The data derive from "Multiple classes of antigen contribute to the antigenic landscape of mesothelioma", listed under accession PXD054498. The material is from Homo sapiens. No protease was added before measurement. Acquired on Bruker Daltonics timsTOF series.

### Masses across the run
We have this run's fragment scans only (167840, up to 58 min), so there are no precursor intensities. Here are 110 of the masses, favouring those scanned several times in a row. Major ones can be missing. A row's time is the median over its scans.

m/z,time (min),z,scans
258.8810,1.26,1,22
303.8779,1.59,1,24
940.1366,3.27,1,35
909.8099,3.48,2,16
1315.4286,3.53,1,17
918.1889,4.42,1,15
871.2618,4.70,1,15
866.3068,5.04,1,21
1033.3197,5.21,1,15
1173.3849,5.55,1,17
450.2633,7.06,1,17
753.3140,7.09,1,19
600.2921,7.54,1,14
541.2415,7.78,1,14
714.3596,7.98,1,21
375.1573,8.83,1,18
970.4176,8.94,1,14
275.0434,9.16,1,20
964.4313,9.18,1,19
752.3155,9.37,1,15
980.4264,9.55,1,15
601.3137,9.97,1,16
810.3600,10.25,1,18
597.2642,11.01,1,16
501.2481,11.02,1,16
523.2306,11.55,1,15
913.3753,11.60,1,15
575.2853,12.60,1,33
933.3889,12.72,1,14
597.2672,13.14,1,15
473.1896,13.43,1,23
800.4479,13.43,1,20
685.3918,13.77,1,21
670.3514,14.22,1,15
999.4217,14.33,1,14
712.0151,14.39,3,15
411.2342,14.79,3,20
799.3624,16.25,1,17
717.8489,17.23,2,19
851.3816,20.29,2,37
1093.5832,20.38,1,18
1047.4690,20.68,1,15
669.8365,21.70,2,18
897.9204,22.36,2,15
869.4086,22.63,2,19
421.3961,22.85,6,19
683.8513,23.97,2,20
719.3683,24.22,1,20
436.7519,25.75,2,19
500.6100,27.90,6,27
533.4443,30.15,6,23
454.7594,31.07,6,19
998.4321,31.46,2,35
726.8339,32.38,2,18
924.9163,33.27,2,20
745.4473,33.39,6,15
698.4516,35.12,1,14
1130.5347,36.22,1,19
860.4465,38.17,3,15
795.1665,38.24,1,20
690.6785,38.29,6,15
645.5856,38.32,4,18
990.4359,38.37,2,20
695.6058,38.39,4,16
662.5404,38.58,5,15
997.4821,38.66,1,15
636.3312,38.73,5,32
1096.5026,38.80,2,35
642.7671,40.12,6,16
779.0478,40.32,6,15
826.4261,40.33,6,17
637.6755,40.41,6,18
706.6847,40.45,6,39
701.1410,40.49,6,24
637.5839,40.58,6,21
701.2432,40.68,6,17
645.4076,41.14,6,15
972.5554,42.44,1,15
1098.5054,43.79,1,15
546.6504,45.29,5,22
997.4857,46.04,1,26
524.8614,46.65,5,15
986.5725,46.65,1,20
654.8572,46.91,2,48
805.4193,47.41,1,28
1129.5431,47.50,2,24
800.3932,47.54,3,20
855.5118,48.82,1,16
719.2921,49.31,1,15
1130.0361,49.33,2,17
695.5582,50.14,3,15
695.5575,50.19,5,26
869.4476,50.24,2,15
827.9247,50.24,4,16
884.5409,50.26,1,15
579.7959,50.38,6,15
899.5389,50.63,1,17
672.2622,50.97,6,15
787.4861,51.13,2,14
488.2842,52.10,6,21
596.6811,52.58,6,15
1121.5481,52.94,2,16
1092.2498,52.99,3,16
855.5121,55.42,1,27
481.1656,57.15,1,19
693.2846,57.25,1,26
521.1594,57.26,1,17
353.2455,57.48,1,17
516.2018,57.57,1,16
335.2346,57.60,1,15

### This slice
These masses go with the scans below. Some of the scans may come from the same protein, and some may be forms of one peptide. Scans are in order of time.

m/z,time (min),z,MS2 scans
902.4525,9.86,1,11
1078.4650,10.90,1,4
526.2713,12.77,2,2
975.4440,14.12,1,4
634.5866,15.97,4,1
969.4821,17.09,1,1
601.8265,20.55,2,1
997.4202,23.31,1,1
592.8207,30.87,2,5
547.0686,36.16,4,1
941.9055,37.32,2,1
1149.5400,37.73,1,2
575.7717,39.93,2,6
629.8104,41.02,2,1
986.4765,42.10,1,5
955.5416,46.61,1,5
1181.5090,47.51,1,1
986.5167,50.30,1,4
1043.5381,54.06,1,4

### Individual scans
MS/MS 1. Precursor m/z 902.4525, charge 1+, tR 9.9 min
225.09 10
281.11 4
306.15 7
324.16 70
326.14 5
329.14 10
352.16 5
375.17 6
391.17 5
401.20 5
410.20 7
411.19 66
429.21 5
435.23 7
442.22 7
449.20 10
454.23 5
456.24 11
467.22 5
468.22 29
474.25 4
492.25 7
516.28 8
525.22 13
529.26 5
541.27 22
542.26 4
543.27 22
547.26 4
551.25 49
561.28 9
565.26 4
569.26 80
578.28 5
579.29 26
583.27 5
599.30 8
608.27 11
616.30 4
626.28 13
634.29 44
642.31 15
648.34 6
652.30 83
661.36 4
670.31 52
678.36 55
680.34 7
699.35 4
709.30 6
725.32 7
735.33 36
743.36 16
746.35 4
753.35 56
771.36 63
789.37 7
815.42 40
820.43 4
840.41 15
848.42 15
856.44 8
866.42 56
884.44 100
Hits: {"SHVSGTTTL": "almost certain, 99%"}
Fragment ions:
225.09 10 b(2)
281.11 4 ?
306.15 7 ?
324.16 70 b(3)
326.14 5 ?
329.14 10 ?
352.16 5 ?
375.17 6 ?
391.17 5 ?
401.20 5 ?
410.20 7 ?
411.19 66 b(4)
429.21 5 ?
435.23 7 y(4)
442.22 7 ?
449.20 10 ?
454.23 5 ?
456.24 11 ?
467.22 5 ?
468.22 29 b(5)
474.25 4 y(5)-H2O
492.25 7 y(5)
516.28 8 ?
525.22 13 ?
529.26 5 ?
541.27 22 a(6)
542.26 4 ?
543.27 22 ?
547.26 4 ?
551.25 49 b(6)-H2O
561.28 9 y(6)-H2O
565.26 4 ?
569.26 80 b(6)
578.28 5 ?
579.29 26 y(6)
583.27 5 ?
599.30 8 ?
608.27 11 ?
616.30 4 ?
626.28 13 ?
634.29 44 ?
642.31 15 a(7)
648.34 6 ?
652.30 83 b(7)-H2O
661.36 4 ?
670.31 52 b(7)
678.36 55 y(7)
680.34 7 ?
699.35 4 ?
709.30 6 ?
725.32 7 ?
735.33 36 ?
743.36 16 a(8)
746.35 4 ?
753.35 56 b(8)-H2O
771.36 63 b(8)
789.37 7 ?
815.42 40 y(8)
820.43 4 ?
840.41 15 ?
848.42 15 ?
856.44 8 ?
866.42 56 ?
884.44 100 p-H2O

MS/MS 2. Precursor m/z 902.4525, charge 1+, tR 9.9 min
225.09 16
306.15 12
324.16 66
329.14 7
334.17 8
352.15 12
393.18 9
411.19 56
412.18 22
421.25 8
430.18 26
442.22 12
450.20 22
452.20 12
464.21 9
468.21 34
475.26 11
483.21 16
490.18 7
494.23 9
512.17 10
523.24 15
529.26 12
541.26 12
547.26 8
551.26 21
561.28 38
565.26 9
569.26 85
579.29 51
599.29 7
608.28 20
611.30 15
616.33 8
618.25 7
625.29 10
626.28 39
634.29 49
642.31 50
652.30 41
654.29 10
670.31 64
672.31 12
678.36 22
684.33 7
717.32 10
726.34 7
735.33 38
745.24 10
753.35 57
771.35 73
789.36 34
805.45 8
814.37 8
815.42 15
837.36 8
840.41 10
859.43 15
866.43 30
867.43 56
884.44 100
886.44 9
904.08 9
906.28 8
The same precursor as scan 1 and at about the same time. Recurring here: that scan's b(4), b(5), b(6), b(7), b(8), y(6), y(7) and y(8).
Hits: {"SHVSGTTTL": "almost certain, 99%"}
Fragment ions:
225.09 16 b(2)
306.15 12 ?
324.16 66 b(3)
329.14 7 ?
334.17 8 ?
352.15 12 ?
393.18 9 b(4)-H2O
411.19 56 b(4)
412.18 22 ?
421.25 8 ?
430.18 26 ?
442.22 12 ?
450.20 22 b(5)-H2O
452.20 12 ?
464.21 9 ?
468.21 34 b(5)
475.26 11 ?
483.21 16 ?
490.18 7 ?
494.23 9 ?
512.17 10 ?
523.24 15 ?
529.26 12 ?
541.26 12 a(6)
547.26 8 ?
551.26 21 b(6)-H2O
561.28 38 y(6)-H2O
565.26 9 ?
569.26 85 b(6)
579.29 51 y(6)
599.29 7 ?
608.28 20 ?
611.30 15 ?
616.33 8 ?
618.25 7 ?
625.29 10 ?
626.28 39 ?
634.29 49 ?
642.31 50 a(7)
652.30 41 b(7)-H2O
654.29 10 ?
670.31 64 b(7)
672.31 12 ?
678.36 22 y(7)
684.33 7 ?
717.32 10 ?
726.34 7 ?
735.33 38 ?
745.24 10 ?
753.35 57 b(8)-H2O
771.35 73 b(8)
789.36 34 ?
805.45 8 ?
814.37 8 ?
815.42 15 y(8)
837.36 8 ?
840.41 10 ?
859.43 15 ?
866.43 30 ?
867.43 56 ?
884.44 100 p-H2O
886.44 9 ?
904.08 9 ?
906.28 8 ?

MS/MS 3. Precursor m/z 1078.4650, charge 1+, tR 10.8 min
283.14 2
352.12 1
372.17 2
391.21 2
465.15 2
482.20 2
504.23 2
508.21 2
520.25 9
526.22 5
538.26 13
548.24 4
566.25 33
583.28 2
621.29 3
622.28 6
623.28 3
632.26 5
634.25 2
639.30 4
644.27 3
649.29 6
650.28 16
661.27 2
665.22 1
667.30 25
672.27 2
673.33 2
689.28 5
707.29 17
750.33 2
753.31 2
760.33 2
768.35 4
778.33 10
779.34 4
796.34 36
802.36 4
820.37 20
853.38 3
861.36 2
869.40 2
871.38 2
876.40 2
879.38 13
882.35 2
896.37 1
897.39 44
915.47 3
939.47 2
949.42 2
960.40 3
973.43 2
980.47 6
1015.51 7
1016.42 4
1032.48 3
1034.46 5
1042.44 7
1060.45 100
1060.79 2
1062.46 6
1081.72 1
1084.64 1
Hits: {"EELGHTETY": "almost certain, 99%"}
Fragment ions:
283.14 2 ?
352.12 1 ?
372.17 2 b(3)
391.21 2 ?
465.15 2 ?
482.20 2 ?
504.23 2 ?
508.21 2 ?
520.25 9 ?
526.22 5 ?
538.26 13 a(5)
548.24 4 b(5)-H2O
566.25 33 b(5)
583.28 2 ?
621.29 3 ?
622.28 6 ?
623.28 3 ?
632.26 5 y(5)-H2O
634.25 2 ?
639.30 4 a(6)
644.27 3 ?
649.29 6 b(6)-H2O
650.28 16 y(5)
661.27 2 ?
665.22 1 ?
667.30 25 b(6)
672.27 2 ?
673.33 2 ?
689.28 5 y(6)-H2O
707.29 17 y(6)
750.33 2 ?
753.31 2 ?
760.33 2 ?
768.35 4 a(7)
778.33 10 b(7)-H2O
779.34 4 b(7)-H2O 13C
796.34 36 b(7)
802.36 4 y(7)-H2O
820.37 20 y(7)
853.38 3 ?
861.36 2 ?
869.40 2 a(8)
871.38 2 ?
876.40 2 ?
879.38 13 b(8)-H2O
882.35 2 ?
896.37 1 ?
897.39 44 b(8)
915.47 3 ?
939.47 2 ?
949.42 2 y(8)
960.40 3 ?
973.43 2 ?
980.47 6 ?
1015.51 7 ?
1016.42 4 ?
1032.48 3 ?
1034.46 5 ?
1042.44 7 ?
1060.45 100 p-H2O
1060.79 2 ?
1062.46 6 ?
1081.72 1 ?
1084.64 1 ?

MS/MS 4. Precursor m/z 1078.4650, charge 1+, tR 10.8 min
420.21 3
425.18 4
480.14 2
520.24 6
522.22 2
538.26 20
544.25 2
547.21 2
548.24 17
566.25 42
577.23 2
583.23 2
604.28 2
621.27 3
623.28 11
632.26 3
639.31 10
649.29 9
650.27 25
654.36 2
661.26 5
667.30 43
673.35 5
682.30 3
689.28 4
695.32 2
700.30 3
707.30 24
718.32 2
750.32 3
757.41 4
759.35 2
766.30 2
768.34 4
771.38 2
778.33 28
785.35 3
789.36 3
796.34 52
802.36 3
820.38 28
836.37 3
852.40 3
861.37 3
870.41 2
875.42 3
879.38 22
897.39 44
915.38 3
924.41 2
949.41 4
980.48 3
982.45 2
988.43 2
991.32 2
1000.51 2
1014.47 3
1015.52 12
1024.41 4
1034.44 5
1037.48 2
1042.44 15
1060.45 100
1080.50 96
The same precursor as scan 3 and at about the same time. Recurring here: that scan's b(5), b(6), b(7), b(8), y(5), y(6), y(7) and y(8).
Hits: {"EELGHTETY": "almost certain, 99%"}
Fragment ions:
420.21 3 ?
425.18 4 int GHTE
480.14 2 ?
520.24 6 ?
522.22 2 ?
538.26 20 a(5)
544.25 2 ?
547.21 2 ?
548.24 17 b(5)-H2O
566.25 42 b(5)
577.23 2 ?
583.23 2 ?
604.28 2 ?
621.27 3 ?
623.28 11 ?
632.26 3 y(5)-H2O
639.31 10 a(6)
649.29 9 b(6)-H2O
650.27 25 y(5)
654.36 2 ?
661.26 5 ?
667.30 43 b(6)
673.35 5 ?
682.30 3 ?
689.28 4 y(6)-H2O
695.32 2 ?
700.30 3 ?
707.30 24 y(6)
718.32 2 ?
750.32 3 ?
757.41 4 ?
759.35 2 ?
766.30 2 ?
768.34 4 a(7)
771.38 2 ?
778.33 28 b(7)-H2O
785.35 3 ?
789.36 3 ?
796.34 52 b(7)
802.36 3 y(7)-H2O
820.38 28 y(7)
836.37 3 ?
852.40 3 ?
861.37 3 ?
870.41 2 ?
875.42 3 ?
879.38 22 b(8)-H2O
897.39 44 b(8)
915.38 3 ?
924.41 2 ?
949.41 4 y(8)
980.48 3 ?
982.45 2 ?
988.43 2 ?
991.32 2 ?
1000.51 2 ?
1014.47 3 ?
1015.52 12 ?
1024.41 4 ?
1034.44 5 ?
1037.48 2 ?
1042.44 15 ?
1060.45 100 p-H2O
1080.50 96 ?

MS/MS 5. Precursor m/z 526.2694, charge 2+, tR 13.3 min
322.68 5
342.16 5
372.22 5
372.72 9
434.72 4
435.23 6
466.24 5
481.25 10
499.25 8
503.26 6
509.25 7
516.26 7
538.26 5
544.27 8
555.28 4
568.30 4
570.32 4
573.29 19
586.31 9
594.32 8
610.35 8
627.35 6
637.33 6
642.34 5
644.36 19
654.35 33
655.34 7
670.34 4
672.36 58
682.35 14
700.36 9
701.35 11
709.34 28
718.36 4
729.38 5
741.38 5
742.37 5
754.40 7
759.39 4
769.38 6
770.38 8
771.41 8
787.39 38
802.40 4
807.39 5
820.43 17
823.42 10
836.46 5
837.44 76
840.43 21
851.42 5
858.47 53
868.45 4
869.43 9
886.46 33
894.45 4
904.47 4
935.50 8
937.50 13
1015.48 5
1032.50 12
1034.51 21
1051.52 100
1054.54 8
Hits: {"DVKDKNSVF": "almost certain, 99%"}
Fragment ions:
322.68 5 ?
342.16 5 ?
372.22 5 int KDK
372.72 9 ?
434.72 4 b(8)-H2O 2+
435.23 6 ?
466.24 5 ?
481.25 10 ?
499.25 8 ?
503.26 6 ?
509.25 7 ?
516.26 7 ?
538.26 5 ?
544.27 8 ?
555.28 4 ?
568.30 4 b(5)-H2O
570.32 4 ?
573.29 19 ?
586.31 9 b(5)
594.32 8 y(5)
610.35 8 ?
627.35 6 ?
637.33 6 ?
642.34 5 ?
644.36 19 ?
654.35 33 ?
655.34 7 ?
670.34 4 ?
672.36 58 a(6)
682.35 14 b(6)-H2O
700.36 9 b(6)
701.35 11 ?
709.34 28 y(6)
718.36 4 ?
729.38 5 ?
741.38 5 ?
742.37 5 ?
754.40 7 ?
759.39 4 a(7)
769.38 6 b(7)-H2O
770.38 8 ?
771.41 8 ?
787.39 38 b(7)
802.40 4 ?
807.39 5 ?
820.43 17 ?
823.42 10 ?
836.46 5 ?
837.44 76 y(7)
840.43 21 ?
851.42 5 ?
858.47 53 a(8)
868.45 4 b(8)-H2O
869.43 9 b(8)-NH3
886.46 33 b(8)
894.45 4 ?
904.47 4 ?
935.50 8 ?
937.50 13 ?
1015.48 5 ?
1032.50 12 ?
1034.51 21 ?
1051.52 100 p
1054.54 8 ?

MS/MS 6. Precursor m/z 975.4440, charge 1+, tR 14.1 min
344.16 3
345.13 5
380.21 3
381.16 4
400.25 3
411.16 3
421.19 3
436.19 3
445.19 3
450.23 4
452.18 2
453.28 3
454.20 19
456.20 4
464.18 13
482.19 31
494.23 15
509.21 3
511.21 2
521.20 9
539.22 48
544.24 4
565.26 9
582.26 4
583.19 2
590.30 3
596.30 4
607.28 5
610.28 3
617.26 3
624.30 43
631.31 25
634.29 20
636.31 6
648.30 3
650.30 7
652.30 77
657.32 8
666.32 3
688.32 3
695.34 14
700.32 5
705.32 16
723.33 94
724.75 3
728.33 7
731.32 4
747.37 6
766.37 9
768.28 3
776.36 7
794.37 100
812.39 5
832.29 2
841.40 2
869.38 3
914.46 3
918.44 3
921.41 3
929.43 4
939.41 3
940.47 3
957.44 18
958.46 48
Hits: {"GTADHGLAAY": "almost certain, 99%"}
Fragment ions:
344.16 3 ?
345.13 5 ?
380.21 3 ?
381.16 4 ?
400.25 3 ?
411.16 3 ?
421.19 3 ?
436.19 3 ?
445.19 3 ?
450.23 4 ?
452.18 2 ?
453.28 3 ?
454.20 19 a(5)
456.20 4 ?
464.18 13 b(5)-H2O
482.19 31 b(5)
494.23 15 ?
509.21 3 ?
511.21 2 ?
521.20 9 b(6)-H2O
539.22 48 b(6)
544.24 4 ?
565.26 9 ?
582.26 4 ?
583.19 2 ?
590.30 3 ?
596.30 4 ?
607.28 5 ?
610.28 3 ?
617.26 3 ?
624.30 43 a(7)
631.31 25 y(6)
634.29 20 b(7)-H2O
636.31 6 ?
648.30 3 ?
650.30 7 ?
652.30 77 b(7)
657.32 8 ?
666.32 3 ?
688.32 3 ?
695.34 14 a(8)
700.32 5 ?
705.32 16 b(8)-H2O
723.33 94 b(8)
724.75 3 ?
728.33 7 y(7)-H2O
731.32 4 ?
747.37 6 ?
766.37 9 a(9)
768.28 3 ?
776.36 7 b(9)-H2O
794.37 100 b(9)
812.39 5 ?
832.29 2 ?
841.40 2 ?
869.38 3 ?
914.46 3 ?
918.44 3 ?
921.41 3 ?
929.43 4 ?
939.41 3 ?
940.47 3 ?
957.44 18 p-H2O
958.46 48 ?

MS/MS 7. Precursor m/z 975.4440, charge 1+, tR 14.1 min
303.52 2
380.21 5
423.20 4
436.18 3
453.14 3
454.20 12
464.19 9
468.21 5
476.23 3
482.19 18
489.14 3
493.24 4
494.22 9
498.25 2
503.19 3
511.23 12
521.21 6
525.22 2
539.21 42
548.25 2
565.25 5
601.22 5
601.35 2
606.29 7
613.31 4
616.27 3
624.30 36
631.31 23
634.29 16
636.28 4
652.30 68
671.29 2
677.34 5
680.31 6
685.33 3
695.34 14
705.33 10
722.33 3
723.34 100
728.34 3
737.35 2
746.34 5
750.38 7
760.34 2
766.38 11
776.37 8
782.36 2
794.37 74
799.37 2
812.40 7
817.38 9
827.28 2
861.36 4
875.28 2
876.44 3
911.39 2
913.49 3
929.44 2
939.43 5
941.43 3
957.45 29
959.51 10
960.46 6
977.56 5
The same precursor as scan 6 and at about the same time. Shared peaks include that scan's b(5), b(6), b(7), b(8), b(9) and y(6).
Hits: {"GTADHGLAAY": "almost certain, 99%"}
Fragment ions:
303.52 2 ?
380.21 5 ?
423.20 4 int DHGL
436.18 3 ?
453.14 3 ?
454.20 12 a(5)
464.19 9 b(5)-H2O
468.21 5 ?
476.23 3 ?
482.19 18 b(5)
489.14 3 ?
493.24 4 ?
494.22 9 ?
498.25 2 ?
503.19 3 ?
511.23 12 a(6)
521.21 6 b(6)-H2O
525.22 2 ?
539.21 42 b(6)
548.25 2 ?
565.25 5 ?
601.22 5 ?
601.35 2 ?
606.29 7 ?
613.31 4 ?
616.27 3 ?
624.30 36 a(7)
631.31 23 y(6)
634.29 16 b(7)-H2O
636.28 4 ?
652.30 68 b(7)
671.29 2 ?
677.34 5 ?
680.31 6 ?
685.33 3 ?
695.34 14 a(8)
705.33 10 b(8)-H2O
722.33 3 ?
723.34 100 b(8)
728.34 3 y(7)-H2O
737.35 2 ?
746.34 5 y(7)
750.38 7 ?
760.34 2 ?
766.38 11 a(9)
776.37 8 b(9)-H2O
782.36 2 ?
794.37 74 b(9)
799.37 2 y(8)-H2O
812.40 7 ?
817.38 9 y(8)
827.28 2 ?
861.36 4 ?
875.28 2 ?
876.44 3 ?
911.39 2 ?
913.49 3 ?
929.44 2 ?
939.43 5 ?
941.43 3 ?
957.45 29 ?
959.51 10 ?
960.46 6 ?
977.56 5 ?

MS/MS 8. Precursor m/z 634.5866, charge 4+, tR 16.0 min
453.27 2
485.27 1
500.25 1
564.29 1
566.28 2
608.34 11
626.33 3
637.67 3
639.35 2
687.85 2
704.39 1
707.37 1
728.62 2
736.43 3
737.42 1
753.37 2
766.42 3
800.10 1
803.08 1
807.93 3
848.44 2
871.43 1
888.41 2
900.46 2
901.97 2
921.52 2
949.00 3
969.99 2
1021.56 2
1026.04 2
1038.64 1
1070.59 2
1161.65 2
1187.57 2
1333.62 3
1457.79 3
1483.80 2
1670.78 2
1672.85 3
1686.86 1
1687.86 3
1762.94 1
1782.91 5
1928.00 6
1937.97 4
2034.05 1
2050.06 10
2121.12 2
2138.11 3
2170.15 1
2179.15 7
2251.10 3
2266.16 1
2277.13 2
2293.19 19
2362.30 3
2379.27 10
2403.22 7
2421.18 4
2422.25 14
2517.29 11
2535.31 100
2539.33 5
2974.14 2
Hits: {"IENKIESHRHELQGQKPLLEH": "highly likely, 90%"}
Fragment ions:
453.27 2 int PLLE
485.27 1 b(4)
500.25 1 ?
564.29 1 ?
566.28 2 ?
608.34 11 y(5)
626.33 3 ?
637.67 3 ?
639.35 2 ?
687.85 2 ?
704.39 1 ?
707.37 1 ?
728.62 2 ?
736.43 3 y(6)
737.42 1 ?
753.37 2 ?
766.42 3 ?
800.10 1 ?
803.08 1 ?
807.93 3 b(13) 2+
848.44 2 ?
871.43 1 ?
888.41 2 ?
900.46 2 b(15) 2+
901.97 2 ?
921.52 2 y(8)
949.00 3 ?
969.99 2 ?
1021.56 2 ?
1026.04 2 y(17) 2+
1038.64 1 ?
1070.59 2 ?
1161.65 2 ?
1187.57 2 ?
1333.62 3 ?
1457.79 3 ?
1483.80 2 ?
1670.78 2 ?
1672.85 3 ?
1686.86 1 ?
1687.86 3 ?
1762.94 1 ?
1782.91 5 b(15)-NH3
1928.00 6 b(16)
1937.97 4 y(16)
2034.05 1 y(17)-NH3
2050.06 10 ?
2121.12 2 b(18)-NH3
2138.11 3 b(18)
2170.15 1 ?
2179.15 7 y(18)
2251.10 3 ?
2266.16 1 ?
2277.13 2 ?
2293.19 19 y(19)
2362.30 3 b(20)-H2O
2379.27 10 ?
2403.22 7 ?
2421.18 4 ?
2422.25 14 y(20)
2517.29 11 ?
2535.31 100 p
2539.33 5 ?
2974.14 2 ?

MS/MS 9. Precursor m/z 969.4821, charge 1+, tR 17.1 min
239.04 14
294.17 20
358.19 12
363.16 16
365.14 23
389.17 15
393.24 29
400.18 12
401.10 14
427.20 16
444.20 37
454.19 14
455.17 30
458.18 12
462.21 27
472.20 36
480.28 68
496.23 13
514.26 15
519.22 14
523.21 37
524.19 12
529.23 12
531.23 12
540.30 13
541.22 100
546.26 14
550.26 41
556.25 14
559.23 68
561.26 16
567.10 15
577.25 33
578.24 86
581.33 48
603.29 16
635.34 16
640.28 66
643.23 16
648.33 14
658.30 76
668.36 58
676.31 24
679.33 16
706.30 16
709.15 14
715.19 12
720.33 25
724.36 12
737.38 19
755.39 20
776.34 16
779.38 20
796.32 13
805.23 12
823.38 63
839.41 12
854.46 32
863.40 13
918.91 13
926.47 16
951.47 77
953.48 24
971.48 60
Hits: {"DVSSTSVFK": "almost certain, 99%"}
Fragment ions:
239.04 14 ?
294.17 20 y(2)
358.19 12 ?
363.16 16 ?
365.14 23 ?
389.17 15 b(4)
393.24 29 y(3)
400.18 12 ?
401.10 14 ?
427.20 16 ?
444.20 37 ?
454.19 14 ?
455.17 30 ?
458.18 12 ?
462.21 27 ?
472.20 36 b(5)-H2O
480.28 68 y(4)
496.23 13 ?
514.26 15 ?
519.22 14 ?
523.21 37 ?
524.19 12 ?
529.23 12 ?
531.23 12 ?
540.30 13 ?
541.22 100 ?
546.26 14 ?
550.26 41 ?
556.25 14 ?
559.23 68 b(6)-H2O
561.26 16 ?
567.10 15 ?
577.25 33 b(6)
578.24 86 ?
581.33 48 y(5)
603.29 16 ?
635.34 16 ?
640.28 66 ?
643.23 16 ?
648.33 14 ?
658.30 76 b(7)-H2O
668.36 58 y(6)
676.31 24 b(7)
679.33 16 ?
706.30 16 ?
709.15 14 ?
715.19 12 ?
720.33 25 ?
724.36 12 ?
737.38 19 y(7)-H2O
755.39 20 y(7)
776.34 16 ?
779.38 20 ?
796.32 13 ?
805.23 12 ?
823.38 63 b(8)
839.41 12 ?
854.46 32 y(8)
863.40 13 ?
918.91 13 ?
926.47 16 ?
951.47 77 p-H2O
953.48 24 ?
971.48 60 ?

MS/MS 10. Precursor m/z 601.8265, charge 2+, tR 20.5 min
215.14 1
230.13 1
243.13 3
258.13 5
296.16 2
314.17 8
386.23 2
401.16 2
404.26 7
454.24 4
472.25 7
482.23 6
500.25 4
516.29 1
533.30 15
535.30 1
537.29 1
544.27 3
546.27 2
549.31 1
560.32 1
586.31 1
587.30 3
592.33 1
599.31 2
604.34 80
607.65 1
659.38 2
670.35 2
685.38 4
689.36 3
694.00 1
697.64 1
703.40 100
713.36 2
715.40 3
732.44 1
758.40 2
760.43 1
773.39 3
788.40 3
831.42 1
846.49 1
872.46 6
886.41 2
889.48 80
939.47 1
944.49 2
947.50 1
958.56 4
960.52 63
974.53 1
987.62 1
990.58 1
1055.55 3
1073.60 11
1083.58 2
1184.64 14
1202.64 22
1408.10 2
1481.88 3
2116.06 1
Hits: {"ELAWVAETKR": "almost certain, 99%"}
Fragment ions:
215.14 1 a(2)
230.13 1 ?
243.13 3 b(2)
258.13 5 int AW
296.16 2 b(3)-H2O
314.17 8 b(3)
386.23 2 ?
401.16 2 ?
404.26 7 y(3)
454.24 4 ?
472.25 7 y(8)-NH3 2+
482.23 6 b(4)-H2O
500.25 4 b(4)
516.29 1 ?
533.30 15 y(4)
535.30 1 ?
537.29 1 ?
544.27 3 ?
546.27 2 ?
549.31 1 ?
560.32 1 ?
586.31 1 ?
587.30 3 y(5)-NH3
592.33 1 ?
599.31 2 b(5)
604.34 80 y(5)
607.65 1 ?
659.38 2 ?
670.35 2 b(6)
685.38 4 ?
689.36 3 ?
694.00 1 ?
697.64 1 ?
703.40 100 y(6)
713.36 2 ?
715.40 3 ?
732.44 1 ?
758.40 2 ?
760.43 1 ?
773.39 3 ?
788.40 3 ?
831.42 1 ?
846.49 1 ?
872.46 6 y(7)-NH3
886.41 2 ?
889.48 80 y(7)
939.47 1 ?
944.49 2 ?
947.50 1 ?
958.56 4 ?
960.52 63 y(8)
974.53 1 ?
987.62 1 ?
990.58 1 ?
1055.55 3 ?
1073.60 11 y(9)
1083.58 2 ?
1184.64 14 ?
1202.64 22 p
1408.10 2 ?
1481.88 3 ?
2116.06 1 ?

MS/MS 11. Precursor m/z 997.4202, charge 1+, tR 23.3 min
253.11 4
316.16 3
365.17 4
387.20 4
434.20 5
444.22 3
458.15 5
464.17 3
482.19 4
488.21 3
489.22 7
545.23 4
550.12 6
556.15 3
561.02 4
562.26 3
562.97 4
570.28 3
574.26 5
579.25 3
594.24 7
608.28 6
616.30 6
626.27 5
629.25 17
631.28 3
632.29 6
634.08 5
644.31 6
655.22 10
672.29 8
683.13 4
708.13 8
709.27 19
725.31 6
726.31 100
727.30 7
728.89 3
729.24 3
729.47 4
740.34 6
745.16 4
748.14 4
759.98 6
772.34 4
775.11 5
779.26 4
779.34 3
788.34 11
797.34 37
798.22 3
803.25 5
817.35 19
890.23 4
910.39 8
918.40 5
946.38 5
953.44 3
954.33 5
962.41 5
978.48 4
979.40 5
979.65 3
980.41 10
Hits: {"AEAPFQDGY": "almost certain, 99%"}
Fragment ions:
253.11 4 ?
316.16 3 int APF
365.17 4 ?
387.20 4 ?
434.20 5 ?
444.22 3 int APFQ
458.15 5 ?
464.17 3 y(4)-H2O
482.19 4 y(4)
488.21 3 int PFQD
489.22 7 ?
545.23 4 int PFQDG
550.12 6 ?
556.15 3 ?
561.02 4 ?
562.26 3 ?
562.97 4 ?
570.28 3 ?
574.26 5 ?
579.25 3 ?
594.24 7 ?
608.28 6 ?
616.30 6 ?
626.27 5 ?
629.25 17 y(5)
631.28 3 ?
632.29 6 ?
634.08 5 ?
644.31 6 b(6)
655.22 10 ?
672.29 8 ?
683.13 4 ?
708.13 8 ?
709.27 19 y(6)-NH3
725.31 6 ?
726.31 100 y(6)
727.30 7 y(6) 13C
728.89 3 ?
729.24 3 ?
729.47 4 ?
740.34 6 ?
745.16 4 ?
748.14 4 ?
759.98 6 ?
772.34 4 ?
775.11 5 ?
779.26 4 ?
779.34 3 y(7)-H2O
788.34 11 ?
797.34 37 y(7)
798.22 3 ?
803.25 5 ?
817.35 19 ?
890.23 4 ?
910.39 8 ?
918.40 5 ?
946.38 5 ?
953.44 3 ?
954.33 5 ?
962.41 5 ?
978.48 4 ?
979.40 5 p-H2O
979.65 3 ?
980.41 10 p-NH3

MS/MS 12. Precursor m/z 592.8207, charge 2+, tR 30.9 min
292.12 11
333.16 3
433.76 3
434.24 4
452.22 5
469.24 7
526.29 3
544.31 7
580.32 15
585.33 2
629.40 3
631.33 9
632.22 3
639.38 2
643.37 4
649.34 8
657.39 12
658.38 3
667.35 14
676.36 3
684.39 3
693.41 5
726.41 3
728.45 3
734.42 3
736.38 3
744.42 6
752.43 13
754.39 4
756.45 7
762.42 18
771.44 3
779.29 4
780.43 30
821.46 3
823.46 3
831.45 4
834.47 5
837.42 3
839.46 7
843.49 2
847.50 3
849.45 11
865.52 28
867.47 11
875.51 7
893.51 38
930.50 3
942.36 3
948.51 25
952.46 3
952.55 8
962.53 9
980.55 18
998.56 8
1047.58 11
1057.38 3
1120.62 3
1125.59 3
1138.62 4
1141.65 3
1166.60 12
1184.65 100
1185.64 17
Hits: {"HVNTKSLISW": "almost certain, 99%"}
Fragment ions:
292.12 11 y(2)
333.16 3 b(3)-H2O
433.76 3 ?
434.24 4 ?
452.22 5 b(4)
469.24 7 ?
526.29 3 ?
544.31 7 ?
580.32 15 b(5)
585.33 2 ?
629.40 3 ?
631.33 9 ?
632.22 3 ?
639.38 2 ?
643.37 4 ?
649.34 8 b(6)-H2O
657.39 12 ?
658.38 3 ?
667.35 14 b(6)
676.36 3 ?
684.39 3 ?
693.41 5 ?
726.41 3 ?
728.45 3 ?
734.42 3 ?
736.38 3 ?
744.42 6 ?
752.43 13 a(7)
754.39 4 ?
756.45 7 ?
762.42 18 b(7)-H2O
771.44 3 ?
779.29 4 ?
780.43 30 b(7)
821.46 3 ?
823.46 3 ?
831.45 4 ?
834.47 5 y(7)
837.42 3 ?
839.46 7 ?
843.49 2 ?
847.50 3 ?
849.45 11 ?
865.52 28 a(8)
867.47 11 ?
875.51 7 b(8)-H2O
893.51 38 b(8)
930.50 3 y(8)-H2O
942.36 3 ?
948.51 25 y(8)
952.46 3 ?
952.55 8 a(9)
962.53 9 b(9)-H2O
980.55 18 b(9)
998.56 8 ?
1047.58 11 y(9)
1057.38 3 ?
1120.62 3 ?
1125.59 3 ?
1138.62 4 ?
1141.65 3 ?
1166.60 12 ?
1184.65 100 ?
1185.64 17 ?

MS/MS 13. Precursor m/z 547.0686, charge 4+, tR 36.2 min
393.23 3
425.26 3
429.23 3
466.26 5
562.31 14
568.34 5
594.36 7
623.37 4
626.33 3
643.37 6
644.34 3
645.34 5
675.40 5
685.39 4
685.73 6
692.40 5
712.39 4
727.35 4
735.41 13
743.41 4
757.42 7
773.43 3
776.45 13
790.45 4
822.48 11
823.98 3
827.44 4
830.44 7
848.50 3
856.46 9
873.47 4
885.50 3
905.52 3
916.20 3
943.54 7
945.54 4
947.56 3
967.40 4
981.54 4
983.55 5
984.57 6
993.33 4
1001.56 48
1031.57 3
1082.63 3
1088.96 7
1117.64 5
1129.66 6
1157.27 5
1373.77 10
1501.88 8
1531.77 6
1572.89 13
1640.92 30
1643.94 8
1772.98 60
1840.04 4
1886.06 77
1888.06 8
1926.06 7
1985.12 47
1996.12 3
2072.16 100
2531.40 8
Hits: {"LSVLEAAKMIKPQTLASEKK": "almost certain, 99%"}
Fragment ions:
393.23 3 ?
425.26 3 ?
429.23 3 int SVLE
466.26 5 ?
562.31 14 y(5)
568.34 5 ?
594.36 7 ?
623.37 4 ?
626.33 3 ?
643.37 6 ?
644.34 3 ?
645.34 5 ?
675.40 5 y(6)
685.39 4 ?
685.73 6 ?
692.40 5 ?
712.39 4 ?
727.35 4 ?
735.41 13 ?
743.41 4 ?
757.42 7 ?
773.43 3 ?
776.45 13 y(7)
790.45 4 ?
822.48 11 y(15) 2+
823.98 3 ?
827.44 4 ?
830.44 7 ?
848.50 3 ?
856.46 9 ?
873.47 4 ?
885.50 3 ?
905.52 3 ?
916.20 3 ?
943.54 7 b(9)
945.54 4 ?
947.56 3 ?
967.40 4 ?
981.54 4 ?
983.55 5 y(9)-H2O
984.57 6 y(9)-H2O 13C
993.33 4 ?
1001.56 48 y(9)
1031.57 3 ?
1082.63 3 ?
1088.96 7 ?
1117.64 5 ?
1129.66 6 y(10)
1157.27 5 ?
1373.77 10 y(12)
1501.88 8 y(13)
1531.77 6 ?
1572.89 13 y(14)
1640.92 30 ?
1643.94 8 y(15)
1772.98 60 y(16)
1840.04 4 ?
1886.06 77 y(17)
1888.06 8 ?
1926.06 7 ?
1985.12 47 y(18)
1996.12 3 ?
2072.16 100 y(19)
2531.40 8 ?

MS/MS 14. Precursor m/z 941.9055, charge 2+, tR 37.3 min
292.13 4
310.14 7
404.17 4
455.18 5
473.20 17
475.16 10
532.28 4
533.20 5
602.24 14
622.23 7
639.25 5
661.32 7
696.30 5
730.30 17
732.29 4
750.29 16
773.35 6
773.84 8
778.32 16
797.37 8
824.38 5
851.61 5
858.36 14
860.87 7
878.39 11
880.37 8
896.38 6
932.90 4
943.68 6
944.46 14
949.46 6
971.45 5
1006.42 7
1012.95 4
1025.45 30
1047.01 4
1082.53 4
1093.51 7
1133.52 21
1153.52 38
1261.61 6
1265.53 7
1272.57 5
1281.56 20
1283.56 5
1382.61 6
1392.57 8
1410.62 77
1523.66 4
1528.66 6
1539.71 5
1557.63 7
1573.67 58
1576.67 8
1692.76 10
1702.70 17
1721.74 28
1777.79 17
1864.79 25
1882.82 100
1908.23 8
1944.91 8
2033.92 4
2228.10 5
Hits: {"TEEDFQKFQQEYFGS": "almost certain, 99%"}
Fragment ions:
292.13 4 y(3)-H2O
310.14 7 y(3)
404.17 4 ?
455.18 5 y(4)-H2O
473.20 17 y(4)
475.16 10 b(4)
532.28 4 int QKFQ
533.20 5 ?
602.24 14 y(5)
622.23 7 b(5)
639.25 5 ?
661.32 7 ?
696.30 5 ?
730.30 17 y(6)
732.29 4 b(6)-H2O
750.29 16 b(6)
773.35 6 ?
773.84 8 ?
778.32 16 b(12)-H2O 2+
797.37 8 ?
824.38 5 ?
851.61 5 ?
858.36 14 y(7)
860.87 7 b(13) 2+
878.39 11 b(7)
880.37 8 b(14)-H2O 2+
896.38 6 ?
932.90 4 p-H2O 2+
943.68 6 ?
944.46 14 ?
949.46 6 ?
971.45 5 ?
1006.42 7 ?
1012.95 4 ?
1025.45 30 b(8)
1047.01 4 ?
1082.53 4 ?
1093.51 7 ?
1133.52 21 y(9)
1153.52 38 b(9)
1261.61 6 ?
1265.53 7 ?
1272.57 5 ?
1281.56 20 b(10)
1283.56 5 ?
1382.61 6 a(11)
1392.57 8 b(11)-H2O
1410.62 77 b(11)
1523.66 4 y(12)
1528.66 6 ?
1539.71 5 ?
1557.63 7 ?
1573.67 58 b(12)
1576.67 8 ?
1692.76 10 ?
1702.70 17 b(13)-H2O
1721.74 28 ?
1777.79 17 b(14)
1864.79 25 ?
1882.82 100 p
1908.23 8 ?
1944.91 8 ?
2033.92 4 ?
2228.10 5 ?

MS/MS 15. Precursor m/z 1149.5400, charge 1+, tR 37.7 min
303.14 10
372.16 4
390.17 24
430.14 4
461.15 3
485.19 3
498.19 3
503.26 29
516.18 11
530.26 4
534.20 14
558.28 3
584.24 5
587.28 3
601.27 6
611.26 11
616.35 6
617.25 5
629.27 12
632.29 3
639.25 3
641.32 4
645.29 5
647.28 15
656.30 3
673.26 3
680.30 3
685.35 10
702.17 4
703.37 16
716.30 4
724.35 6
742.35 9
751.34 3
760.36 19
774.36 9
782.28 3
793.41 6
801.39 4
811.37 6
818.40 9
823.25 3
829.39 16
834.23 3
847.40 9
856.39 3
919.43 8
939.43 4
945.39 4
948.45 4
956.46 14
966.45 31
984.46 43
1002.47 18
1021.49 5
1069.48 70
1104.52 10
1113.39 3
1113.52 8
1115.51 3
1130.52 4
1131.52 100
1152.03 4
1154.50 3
Hits: {"ETTDSILSHF": "almost certain, 99%"}
Fragment ions:
303.14 10 y(2)
372.16 4 y(3)-H2O
390.17 24 y(3)
430.14 4 ?
461.15 3 ?
485.19 3 ?
498.19 3 ?
503.26 29 y(4)
516.18 11 b(5)-H2O
530.26 4 ?
534.20 14 b(5)
558.28 3 ?
584.24 5 ?
587.28 3 ?
601.27 6 ?
611.26 11 ?
616.35 6 y(5)
617.25 5 ?
629.27 12 b(6)-H2O
632.29 3 ?
639.25 3 ?
641.32 4 ?
645.29 5 ?
647.28 15 b(6)
656.30 3 ?
673.26 3 ?
680.30 3 ?
685.35 10 ?
702.17 4 ?
703.37 16 y(6)
716.30 4 ?
724.35 6 ?
742.35 9 b(7)-H2O
751.34 3 ?
760.36 19 b(7)
774.36 9 ?
782.28 3 ?
793.41 6 ?
801.39 4 ?
811.37 6 ?
818.40 9 y(7)
823.25 3 ?
829.39 16 b(8)-H2O
834.23 3 ?
847.40 9 b(8)
856.39 3 ?
919.43 8 y(8)
939.43 4 ?
945.39 4 ?
948.45 4 ?
956.46 14 a(9)
966.45 31 b(9)-H2O
984.46 43 b(9)
1002.47 18 y(9)-H2O
1021.49 5 ?
1069.48 70 ?
1104.52 10 ?
1113.39 3 ?
1113.52 8 ?
1115.51 3 ?
1130.52 4 ?
1131.52 100 p-H2O
1152.03 4 ?
1154.50 3 ?

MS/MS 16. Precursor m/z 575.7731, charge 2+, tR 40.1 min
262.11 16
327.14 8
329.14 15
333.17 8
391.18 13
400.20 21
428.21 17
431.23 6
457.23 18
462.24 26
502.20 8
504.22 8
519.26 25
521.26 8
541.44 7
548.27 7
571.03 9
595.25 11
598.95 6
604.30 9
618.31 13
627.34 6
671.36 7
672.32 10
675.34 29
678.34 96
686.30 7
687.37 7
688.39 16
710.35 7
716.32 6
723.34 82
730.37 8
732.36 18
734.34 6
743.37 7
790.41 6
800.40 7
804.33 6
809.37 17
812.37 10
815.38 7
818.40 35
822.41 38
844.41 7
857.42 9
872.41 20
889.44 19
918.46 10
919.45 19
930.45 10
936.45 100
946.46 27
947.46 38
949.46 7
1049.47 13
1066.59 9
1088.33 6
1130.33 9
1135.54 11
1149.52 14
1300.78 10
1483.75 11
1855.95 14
Hits: {"DVNVKDFAGW": "almost certain, 99%"}
Fragment ions:
262.11 16 y(2)
327.14 8 ?
329.14 15 b(3)
333.17 8 y(3)
391.18 13 ?
400.20 21 ?
428.21 17 b(4)
431.23 6 ?
457.23 18 int NVKD
462.24 26 int KDFA
502.20 8 ?
504.22 8 ?
519.26 25 ?
521.26 8 ?
541.44 7 ?
548.27 7 ?
571.03 9 ?
595.25 11 y(5)
598.95 6 ?
604.30 9 ?
618.31 13 ?
627.34 6 ?
671.36 7 b(6)
672.32 10 ?
675.34 29 ?
678.34 96 ?
686.30 7 ?
687.37 7 ?
688.39 16 ?
710.35 7 ?
716.32 6 ?
723.34 82 y(6)
730.37 8 ?
732.36 18 ?
734.34 6 ?
743.37 7 ?
790.41 6 a(7)
800.40 7 b(7)-H2O
804.33 6 ?
809.37 17 ?
812.37 10 ?
815.38 7 ?
818.40 35 b(7)
822.41 38 y(7)
844.41 7 ?
857.42 9 ?
872.41 20 b(8)-NH3
889.44 19 b(8)
918.46 10 y(8)-H2O
919.45 19 y(8)-NH3
930.45 10 ?
936.45 100 y(8)
946.46 27 b(9)
947.46 38 ?
949.46 7 ?
1049.47 13 ?
1066.59 9 ?
1088.33 6 ?
1130.33 9 ?
1135.54 11 ?
1149.52 14 ?
1300.78 10 ?
1483.75 11 ?
1855.95 14 ?

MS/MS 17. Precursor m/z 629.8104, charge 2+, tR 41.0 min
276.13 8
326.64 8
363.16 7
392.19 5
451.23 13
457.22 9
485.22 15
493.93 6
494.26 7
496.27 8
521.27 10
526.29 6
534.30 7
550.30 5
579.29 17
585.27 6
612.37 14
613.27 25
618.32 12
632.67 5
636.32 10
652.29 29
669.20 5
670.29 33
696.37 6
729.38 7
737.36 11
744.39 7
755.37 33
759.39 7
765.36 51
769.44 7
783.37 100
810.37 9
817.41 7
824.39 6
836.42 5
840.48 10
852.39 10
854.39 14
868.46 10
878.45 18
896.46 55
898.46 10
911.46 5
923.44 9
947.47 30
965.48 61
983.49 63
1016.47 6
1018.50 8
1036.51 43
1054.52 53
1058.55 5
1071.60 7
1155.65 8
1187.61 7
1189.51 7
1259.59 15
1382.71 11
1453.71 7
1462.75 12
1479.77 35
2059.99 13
Hits: {"EAFHQGLISAW": "almost certain, 99%"}
Fragment ions:
276.13 8 y(2)
326.64 8 b(6)-H2O 2+
363.16 7 y(3)
392.19 5 b(7) 2+
451.23 13 ?
457.22 9 a(4)
485.22 15 b(4)
493.93 6 ?
494.26 7 ?
496.27 8 ?
521.27 10 ?
526.29 6 ?
534.30 7 ?
550.30 5 ?
579.29 17 ?
585.27 6 a(5)
612.37 14 ?
613.27 25 b(5)
618.32 12 ?
632.67 5 ?
636.32 10 ?
652.29 29 b(6)-H2O
669.20 5 ?
670.29 33 b(6)
696.37 6 ?
729.38 7 ?
737.36 11 ?
744.39 7 ?
755.37 33 a(7)
759.39 7 ?
765.36 51 b(7)-H2O
769.44 7 ?
783.37 100 b(7)
810.37 9 ?
817.41 7 ?
824.39 6 ?
836.42 5 ?
840.48 10 ?
852.39 10 ?
854.39 14 ?
868.46 10 a(8)
878.45 18 b(8)-H2O
896.46 55 b(8)
898.46 10 ?
911.46 5 y(8)
923.44 9 ?
947.47 30 ?
965.48 61 b(9)-H2O
983.49 63 b(9)
1016.47 6 ?
1018.50 8 ?
1036.51 43 b(10)-H2O
1054.52 53 b(10)
1058.55 5 y(9)
1071.60 7 ?
1155.65 8 ?
1187.61 7 ?
1189.51 7 ?
1259.59 15 ?
1382.71 11 ?
1453.71 7 ?
1462.75 12 ?
1479.77 35 ?
2059.99 13 ?

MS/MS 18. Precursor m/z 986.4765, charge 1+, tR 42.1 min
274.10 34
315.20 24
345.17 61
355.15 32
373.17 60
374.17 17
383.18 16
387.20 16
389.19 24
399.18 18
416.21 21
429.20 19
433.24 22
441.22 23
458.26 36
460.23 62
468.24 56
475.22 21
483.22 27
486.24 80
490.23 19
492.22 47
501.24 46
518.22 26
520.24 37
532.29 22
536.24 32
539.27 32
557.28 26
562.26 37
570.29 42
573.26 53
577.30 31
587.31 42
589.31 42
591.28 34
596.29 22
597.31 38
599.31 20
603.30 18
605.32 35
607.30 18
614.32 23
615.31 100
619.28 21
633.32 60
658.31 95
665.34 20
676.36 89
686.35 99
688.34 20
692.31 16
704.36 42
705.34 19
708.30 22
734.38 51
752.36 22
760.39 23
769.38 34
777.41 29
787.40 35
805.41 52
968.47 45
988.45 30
Hits: {"SEGVLFATY": "almost certain, 99%"}
Fragment ions:
274.10 34 b(3)
315.20 24 ?
345.17 61 a(4)
355.15 32 b(4)-H2O
373.17 60 b(4)
374.17 17 b(4) 13C
383.18 16 ?
387.20 16 ?
389.19 24 ?
399.18 18 ?
416.21 21 ?
429.20 19 ?
433.24 22 int LFAT
441.22 23 ?
458.26 36 a(5)
460.23 62 ?
468.24 56 b(5)-H2O
475.22 21 ?
483.22 27 y(4)-H2O
486.24 80 b(5)
490.23 19 ?
492.22 47 ?
501.24 46 y(4)
518.22 26 ?
520.24 37 ?
532.29 22 ?
536.24 32 ?
539.27 32 ?
557.28 26 ?
562.26 37 ?
570.29 42 ?
573.26 53 ?
577.30 31 ?
587.31 42 ?
589.31 42 ?
591.28 34 ?
596.29 22 y(5)-H2O
597.31 38 ?
599.31 20 ?
603.30 18 ?
605.32 35 a(6)
607.30 18 ?
614.32 23 y(5)
615.31 100 b(6)-H2O
619.28 21 ?
633.32 60 b(6)
658.31 95 ?
665.34 20 ?
676.36 89 a(7)
686.35 99 b(7)-H2O
688.34 20 ?
692.31 16 ?
704.36 42 b(7)
705.34 19 ?
708.30 22 ?
734.38 51 ?
752.36 22 ?
760.39 23 ?
769.38 34 ?
777.41 29 a(8)
787.40 35 b(8)-H2O
805.41 52 b(8)
968.47 45 p-H2O
988.45 30 ?

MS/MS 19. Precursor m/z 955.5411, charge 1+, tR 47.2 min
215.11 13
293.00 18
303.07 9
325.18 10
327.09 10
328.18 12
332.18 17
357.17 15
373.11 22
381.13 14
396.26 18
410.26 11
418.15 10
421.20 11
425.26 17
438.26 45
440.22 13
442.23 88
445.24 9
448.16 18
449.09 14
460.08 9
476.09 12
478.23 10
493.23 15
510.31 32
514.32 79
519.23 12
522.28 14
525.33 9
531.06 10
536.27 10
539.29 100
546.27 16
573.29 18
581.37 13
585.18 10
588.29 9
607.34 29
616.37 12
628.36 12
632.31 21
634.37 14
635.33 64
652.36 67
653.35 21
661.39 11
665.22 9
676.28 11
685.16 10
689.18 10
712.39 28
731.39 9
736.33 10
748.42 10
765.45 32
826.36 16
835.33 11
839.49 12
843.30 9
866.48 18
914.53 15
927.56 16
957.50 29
Hits: {"DVLNPLITA": "highly likely, 95%"}
Fragment ions:
215.11 13 ?
293.00 18 ?
303.07 9 ?
325.18 10 int LNP
327.09 10 ?
328.18 12 b(3)
332.18 17 ?
357.17 15 ?
373.11 22 ?
381.13 14 ?
396.26 18 ?
410.26 11 ?
418.15 10 ?
421.20 11 ?
425.26 17 ?
438.26 45 int LNPL
440.22 13 ?
442.23 88 b(4)
445.24 9 ?
448.16 18 ?
449.09 14 ?
460.08 9 ?
476.09 12 ?
478.23 10 ?
493.23 15 ?
510.31 32 ?
514.32 79 y(5)
519.23 12 ?
522.28 14 ?
525.33 9 ?
531.06 10 ?
536.27 10 ?
539.29 100 ?
546.27 16 ?
573.29 18 ?
581.37 13 ?
585.18 10 ?
588.29 9 ?
607.34 29 ?
616.37 12 ?
628.36 12 y(6)
632.31 21 ?
634.37 14 ?
635.33 64 b(6)-NH3
652.36 67 b(6)
653.35 21 ?
661.39 11 ?
665.22 9 ?
676.28 11 ?
685.16 10 ?
689.18 10 ?
712.39 28 ?
731.39 9 ?
736.33 10 ?
748.42 10 b(7)-NH3
765.45 32 b(7)
826.36 16 ?
835.33 11 ?
839.49 12 ?
843.30 9 ?
866.48 18 b(8)
914.53 15 ?
927.56 16 ?
957.50 29 ?

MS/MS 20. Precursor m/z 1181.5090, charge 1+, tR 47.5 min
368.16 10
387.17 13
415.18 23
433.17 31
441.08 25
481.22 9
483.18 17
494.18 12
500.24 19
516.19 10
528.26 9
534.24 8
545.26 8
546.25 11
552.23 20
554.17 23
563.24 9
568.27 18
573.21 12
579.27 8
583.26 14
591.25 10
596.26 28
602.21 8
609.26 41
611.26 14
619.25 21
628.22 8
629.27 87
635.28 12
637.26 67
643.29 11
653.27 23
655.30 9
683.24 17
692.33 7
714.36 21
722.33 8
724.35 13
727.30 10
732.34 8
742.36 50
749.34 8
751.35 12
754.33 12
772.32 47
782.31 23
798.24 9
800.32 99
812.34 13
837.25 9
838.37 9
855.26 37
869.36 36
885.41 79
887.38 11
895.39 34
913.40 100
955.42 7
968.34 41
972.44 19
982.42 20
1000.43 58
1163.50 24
Hits: {"GPYDGFYLSY": "almost certain, 99%"}
Fragment ions:
368.16 10 int GFY
387.17 13 ?
415.18 23 ?
433.17 31 b(4)
441.08 25 ?
481.22 9 ?
483.18 17 int YDGF
494.18 12 ?
500.24 19 ?
516.19 10 ?
528.26 9 ?
534.24 8 ?
545.26 8 y(4)
546.25 11 ?
552.23 20 ?
554.17 23 ?
563.24 9 ?
568.27 18 ?
573.21 12 ?
579.27 8 ?
583.26 14 ?
591.25 10 ?
596.26 28 ?
602.21 8 ?
609.26 41 a(6)
611.26 14 ?
619.25 21 b(6)-H2O
628.22 8 ?
629.27 87 ?
635.28 12 ?
637.26 67 b(6)
643.29 11 ?
653.27 23 ?
655.30 9 ?
683.24 17 ?
692.33 7 y(5)
714.36 21 ?
722.33 8 ?
724.35 13 ?
727.30 10 ?
732.34 8 ?
742.36 50 ?
749.34 8 y(6)
751.35 12 ?
754.33 12 ?
772.32 47 a(7)
782.31 23 b(7)-H2O
798.24 9 ?
800.32 99 b(7)
812.34 13 ?
837.25 9 ?
838.37 9 ?
855.26 37 ?
869.36 36 ?
885.41 79 a(8)
887.38 11 ?
895.39 34 b(8)-H2O
913.40 100 b(8)
955.42 7 ?
968.34 41 ?
972.44 19 a(9)
982.42 20 b(9)-H2O
1000.43 58 b(9)
1163.50 24 p-H2O

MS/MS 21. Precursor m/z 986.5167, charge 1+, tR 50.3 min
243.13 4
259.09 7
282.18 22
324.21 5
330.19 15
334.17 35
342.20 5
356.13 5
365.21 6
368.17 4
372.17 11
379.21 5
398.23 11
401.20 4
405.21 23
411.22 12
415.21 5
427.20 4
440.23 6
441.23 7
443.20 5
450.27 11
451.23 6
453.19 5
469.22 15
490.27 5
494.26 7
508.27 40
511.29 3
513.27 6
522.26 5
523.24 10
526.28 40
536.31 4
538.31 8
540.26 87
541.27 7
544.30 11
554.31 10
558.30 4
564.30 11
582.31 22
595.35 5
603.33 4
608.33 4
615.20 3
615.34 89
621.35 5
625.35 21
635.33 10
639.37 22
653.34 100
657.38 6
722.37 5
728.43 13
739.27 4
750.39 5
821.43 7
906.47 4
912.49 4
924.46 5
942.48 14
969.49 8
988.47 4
Hits: {"EEIPLAPAF": "almost certain, 99%"}
Fragment ions:
243.13 4 int EI
259.09 7 b(2)
282.18 22 int PLA
324.21 5 ?
330.19 15 ?
334.17 35 y(3)
342.20 5 ?
356.13 5 ?
365.21 6 ?
368.17 4 ?
372.17 11 b(3)
379.21 5 ?
398.23 11 ?
401.20 4 ?
405.21 23 y(4)
411.22 12 ?
415.21 5 ?
427.20 4 ?
440.23 6 ?
441.23 7 a(4)
443.20 5 ?
450.27 11 int PLAPA
451.23 6 ?
453.19 5 ?
469.22 15 b(4)
490.27 5 ?
494.26 7 ?
508.27 40 ?
511.29 3 ?
513.27 6 ?
522.26 5 ?
523.24 10 ?
526.28 40 ?
536.31 4 ?
538.31 8 ?
540.26 87 ?
541.27 7 ?
544.30 11 ?
554.31 10 a(5)
558.30 4 ?
564.30 11 b(5)-H2O
582.31 22 b(5)
595.35 5 ?
603.33 4 ?
608.33 4 ?
615.20 3 ?
615.34 89 y(6)
621.35 5 ?
625.35 21 a(6)
635.33 10 b(6)-H2O
639.37 22 ?
653.34 100 b(6)
657.38 6 ?
722.37 5 ?
728.43 13 y(7)
739.27 4 ?
750.39 5 b(7)
821.43 7 b(8)
906.47 4 ?
912.49 4 ?
924.46 5 ?
942.48 14 ?
969.49 8 p-NH3
988.47 4 ?

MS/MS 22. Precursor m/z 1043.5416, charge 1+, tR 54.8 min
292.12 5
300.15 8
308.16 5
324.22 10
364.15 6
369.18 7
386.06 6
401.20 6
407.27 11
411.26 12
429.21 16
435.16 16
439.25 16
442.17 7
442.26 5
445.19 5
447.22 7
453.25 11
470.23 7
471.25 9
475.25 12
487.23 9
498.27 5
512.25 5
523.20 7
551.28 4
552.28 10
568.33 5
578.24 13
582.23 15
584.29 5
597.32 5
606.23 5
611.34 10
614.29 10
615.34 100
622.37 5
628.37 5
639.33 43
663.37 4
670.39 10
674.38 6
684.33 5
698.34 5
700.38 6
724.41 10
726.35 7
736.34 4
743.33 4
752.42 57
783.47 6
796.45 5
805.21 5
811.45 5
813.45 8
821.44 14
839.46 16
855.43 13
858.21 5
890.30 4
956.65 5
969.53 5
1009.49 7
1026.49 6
Hits: {"DALEPLLSW": "almost certain, 99%"}
Fragment ions:
292.12 5 y(2)
300.15 8 b(3)
308.16 5 ?
324.22 10 ?
364.15 6 ?
369.18 7 ?
386.06 6 ?
401.20 6 a(4)
407.27 11 ?
411.26 12 int PLLS
429.21 16 b(4)
435.16 16 ?
439.25 16 ?
442.17 7 ?
442.26 5 ?
445.19 5 ?
447.22 7 ?
453.25 11 ?
470.23 7 ?
471.25 9 ?
475.25 12 ?
487.23 9 ?
498.27 5 ?
512.25 5 ?
523.20 7 ?
551.28 4 ?
552.28 10 ?
568.33 5 ?
578.24 13 ?
582.23 15 ?
584.29 5 ?
597.32 5 y(5)-H2O
606.23 5 ?
611.34 10 a(6)
614.29 10 ?
615.34 100 y(5)
622.37 5 ?
628.37 5 ?
639.33 43 b(6)
663.37 4 ?
670.39 10 ?
674.38 6 ?
684.33 5 ?
698.34 5 ?
700.38 6 ?
724.41 10 ?
726.35 7 y(6)-H2O
736.34 4 ?
743.33 4 ?
752.42 57 b(7)
783.47 6 ?
796.45 5 ?
805.21 5 ?
811.45 5 a(8)
813.45 8 ?
821.44 14 b(8)-H2O
839.46 16 b(8)
855.43 13 ?
858.21 5 ?
890.30 4 ?
956.65 5 ?
969.53 5 ?
1009.49 7 ?
1026.49 6 p-NH3

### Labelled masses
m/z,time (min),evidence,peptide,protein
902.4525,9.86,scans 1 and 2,SHVSGTTTL,USP22
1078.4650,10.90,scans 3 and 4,EELGHTETY,SBNO2
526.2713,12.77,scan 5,DVKDKNSVF,MACF1
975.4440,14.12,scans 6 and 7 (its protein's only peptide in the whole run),GTADHGLAAY,P2RY11 (rests on one peptide)
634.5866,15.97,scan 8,IENKIESHRHELQGQKPLLEH,FAM114A2
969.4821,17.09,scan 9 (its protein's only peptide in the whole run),DVSSTSVFK,NIBAN2 (rests on one peptide)
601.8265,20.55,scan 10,ELAWVAETKR,MACF1
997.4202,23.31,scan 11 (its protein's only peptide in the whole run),AEAPFQDGY,SPOUT1 (rests on one peptide)
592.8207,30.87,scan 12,HVNTKSLISW,MACF1
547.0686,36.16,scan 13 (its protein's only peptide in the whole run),LSVLEAAKMIKPQTLASEKK,PRXL2A (rests on one peptide)
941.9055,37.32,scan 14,TEEDFQKFQQEYFGS,RPS19BP1
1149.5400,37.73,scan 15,ETTDSILSHF,MACF1
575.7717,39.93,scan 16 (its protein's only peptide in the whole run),DVNVKDFAGW,ANKRD11 (rests on one peptide)
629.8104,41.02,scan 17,EAFHQGLISAW,MACF1
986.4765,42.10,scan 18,SEGVLFATY,SBNO2
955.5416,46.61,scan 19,DVLNPLITA,FAM114A2
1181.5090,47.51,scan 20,GPYDGFYLSY,SBNO2
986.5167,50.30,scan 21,EEIPLAPAF,SBNO2
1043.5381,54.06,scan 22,DALEPLLSW,MACF1

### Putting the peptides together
- Scans 3, 4, 18, 20 and 21: 4 peptides of Protein strawberry notch homolog 2 (SBNO2, Q9Y2G9). These scans cover residues 194-202, 344-352, 491-499 and 1062-1071 of its 1366 residues.
- Scans 5, 10, 12, 15, 17 and 22: 6 peptides of Microtubule-actin cross-linking factor 1, isoforms 1/2/3/4/5 (MACF1, Q9UPN3). These scans cover residues 951-960, 1206-1214, 1679-1689, 4084-4093, 5351-5359 and 5683-5692 of its 7388 residues.
- Scans 8 and 19: 2 peptides of Protein FAM114A2 (FAM114A2, Q9NRY5). These scans cover residues 449-457 and 485-505 of its 505 residues.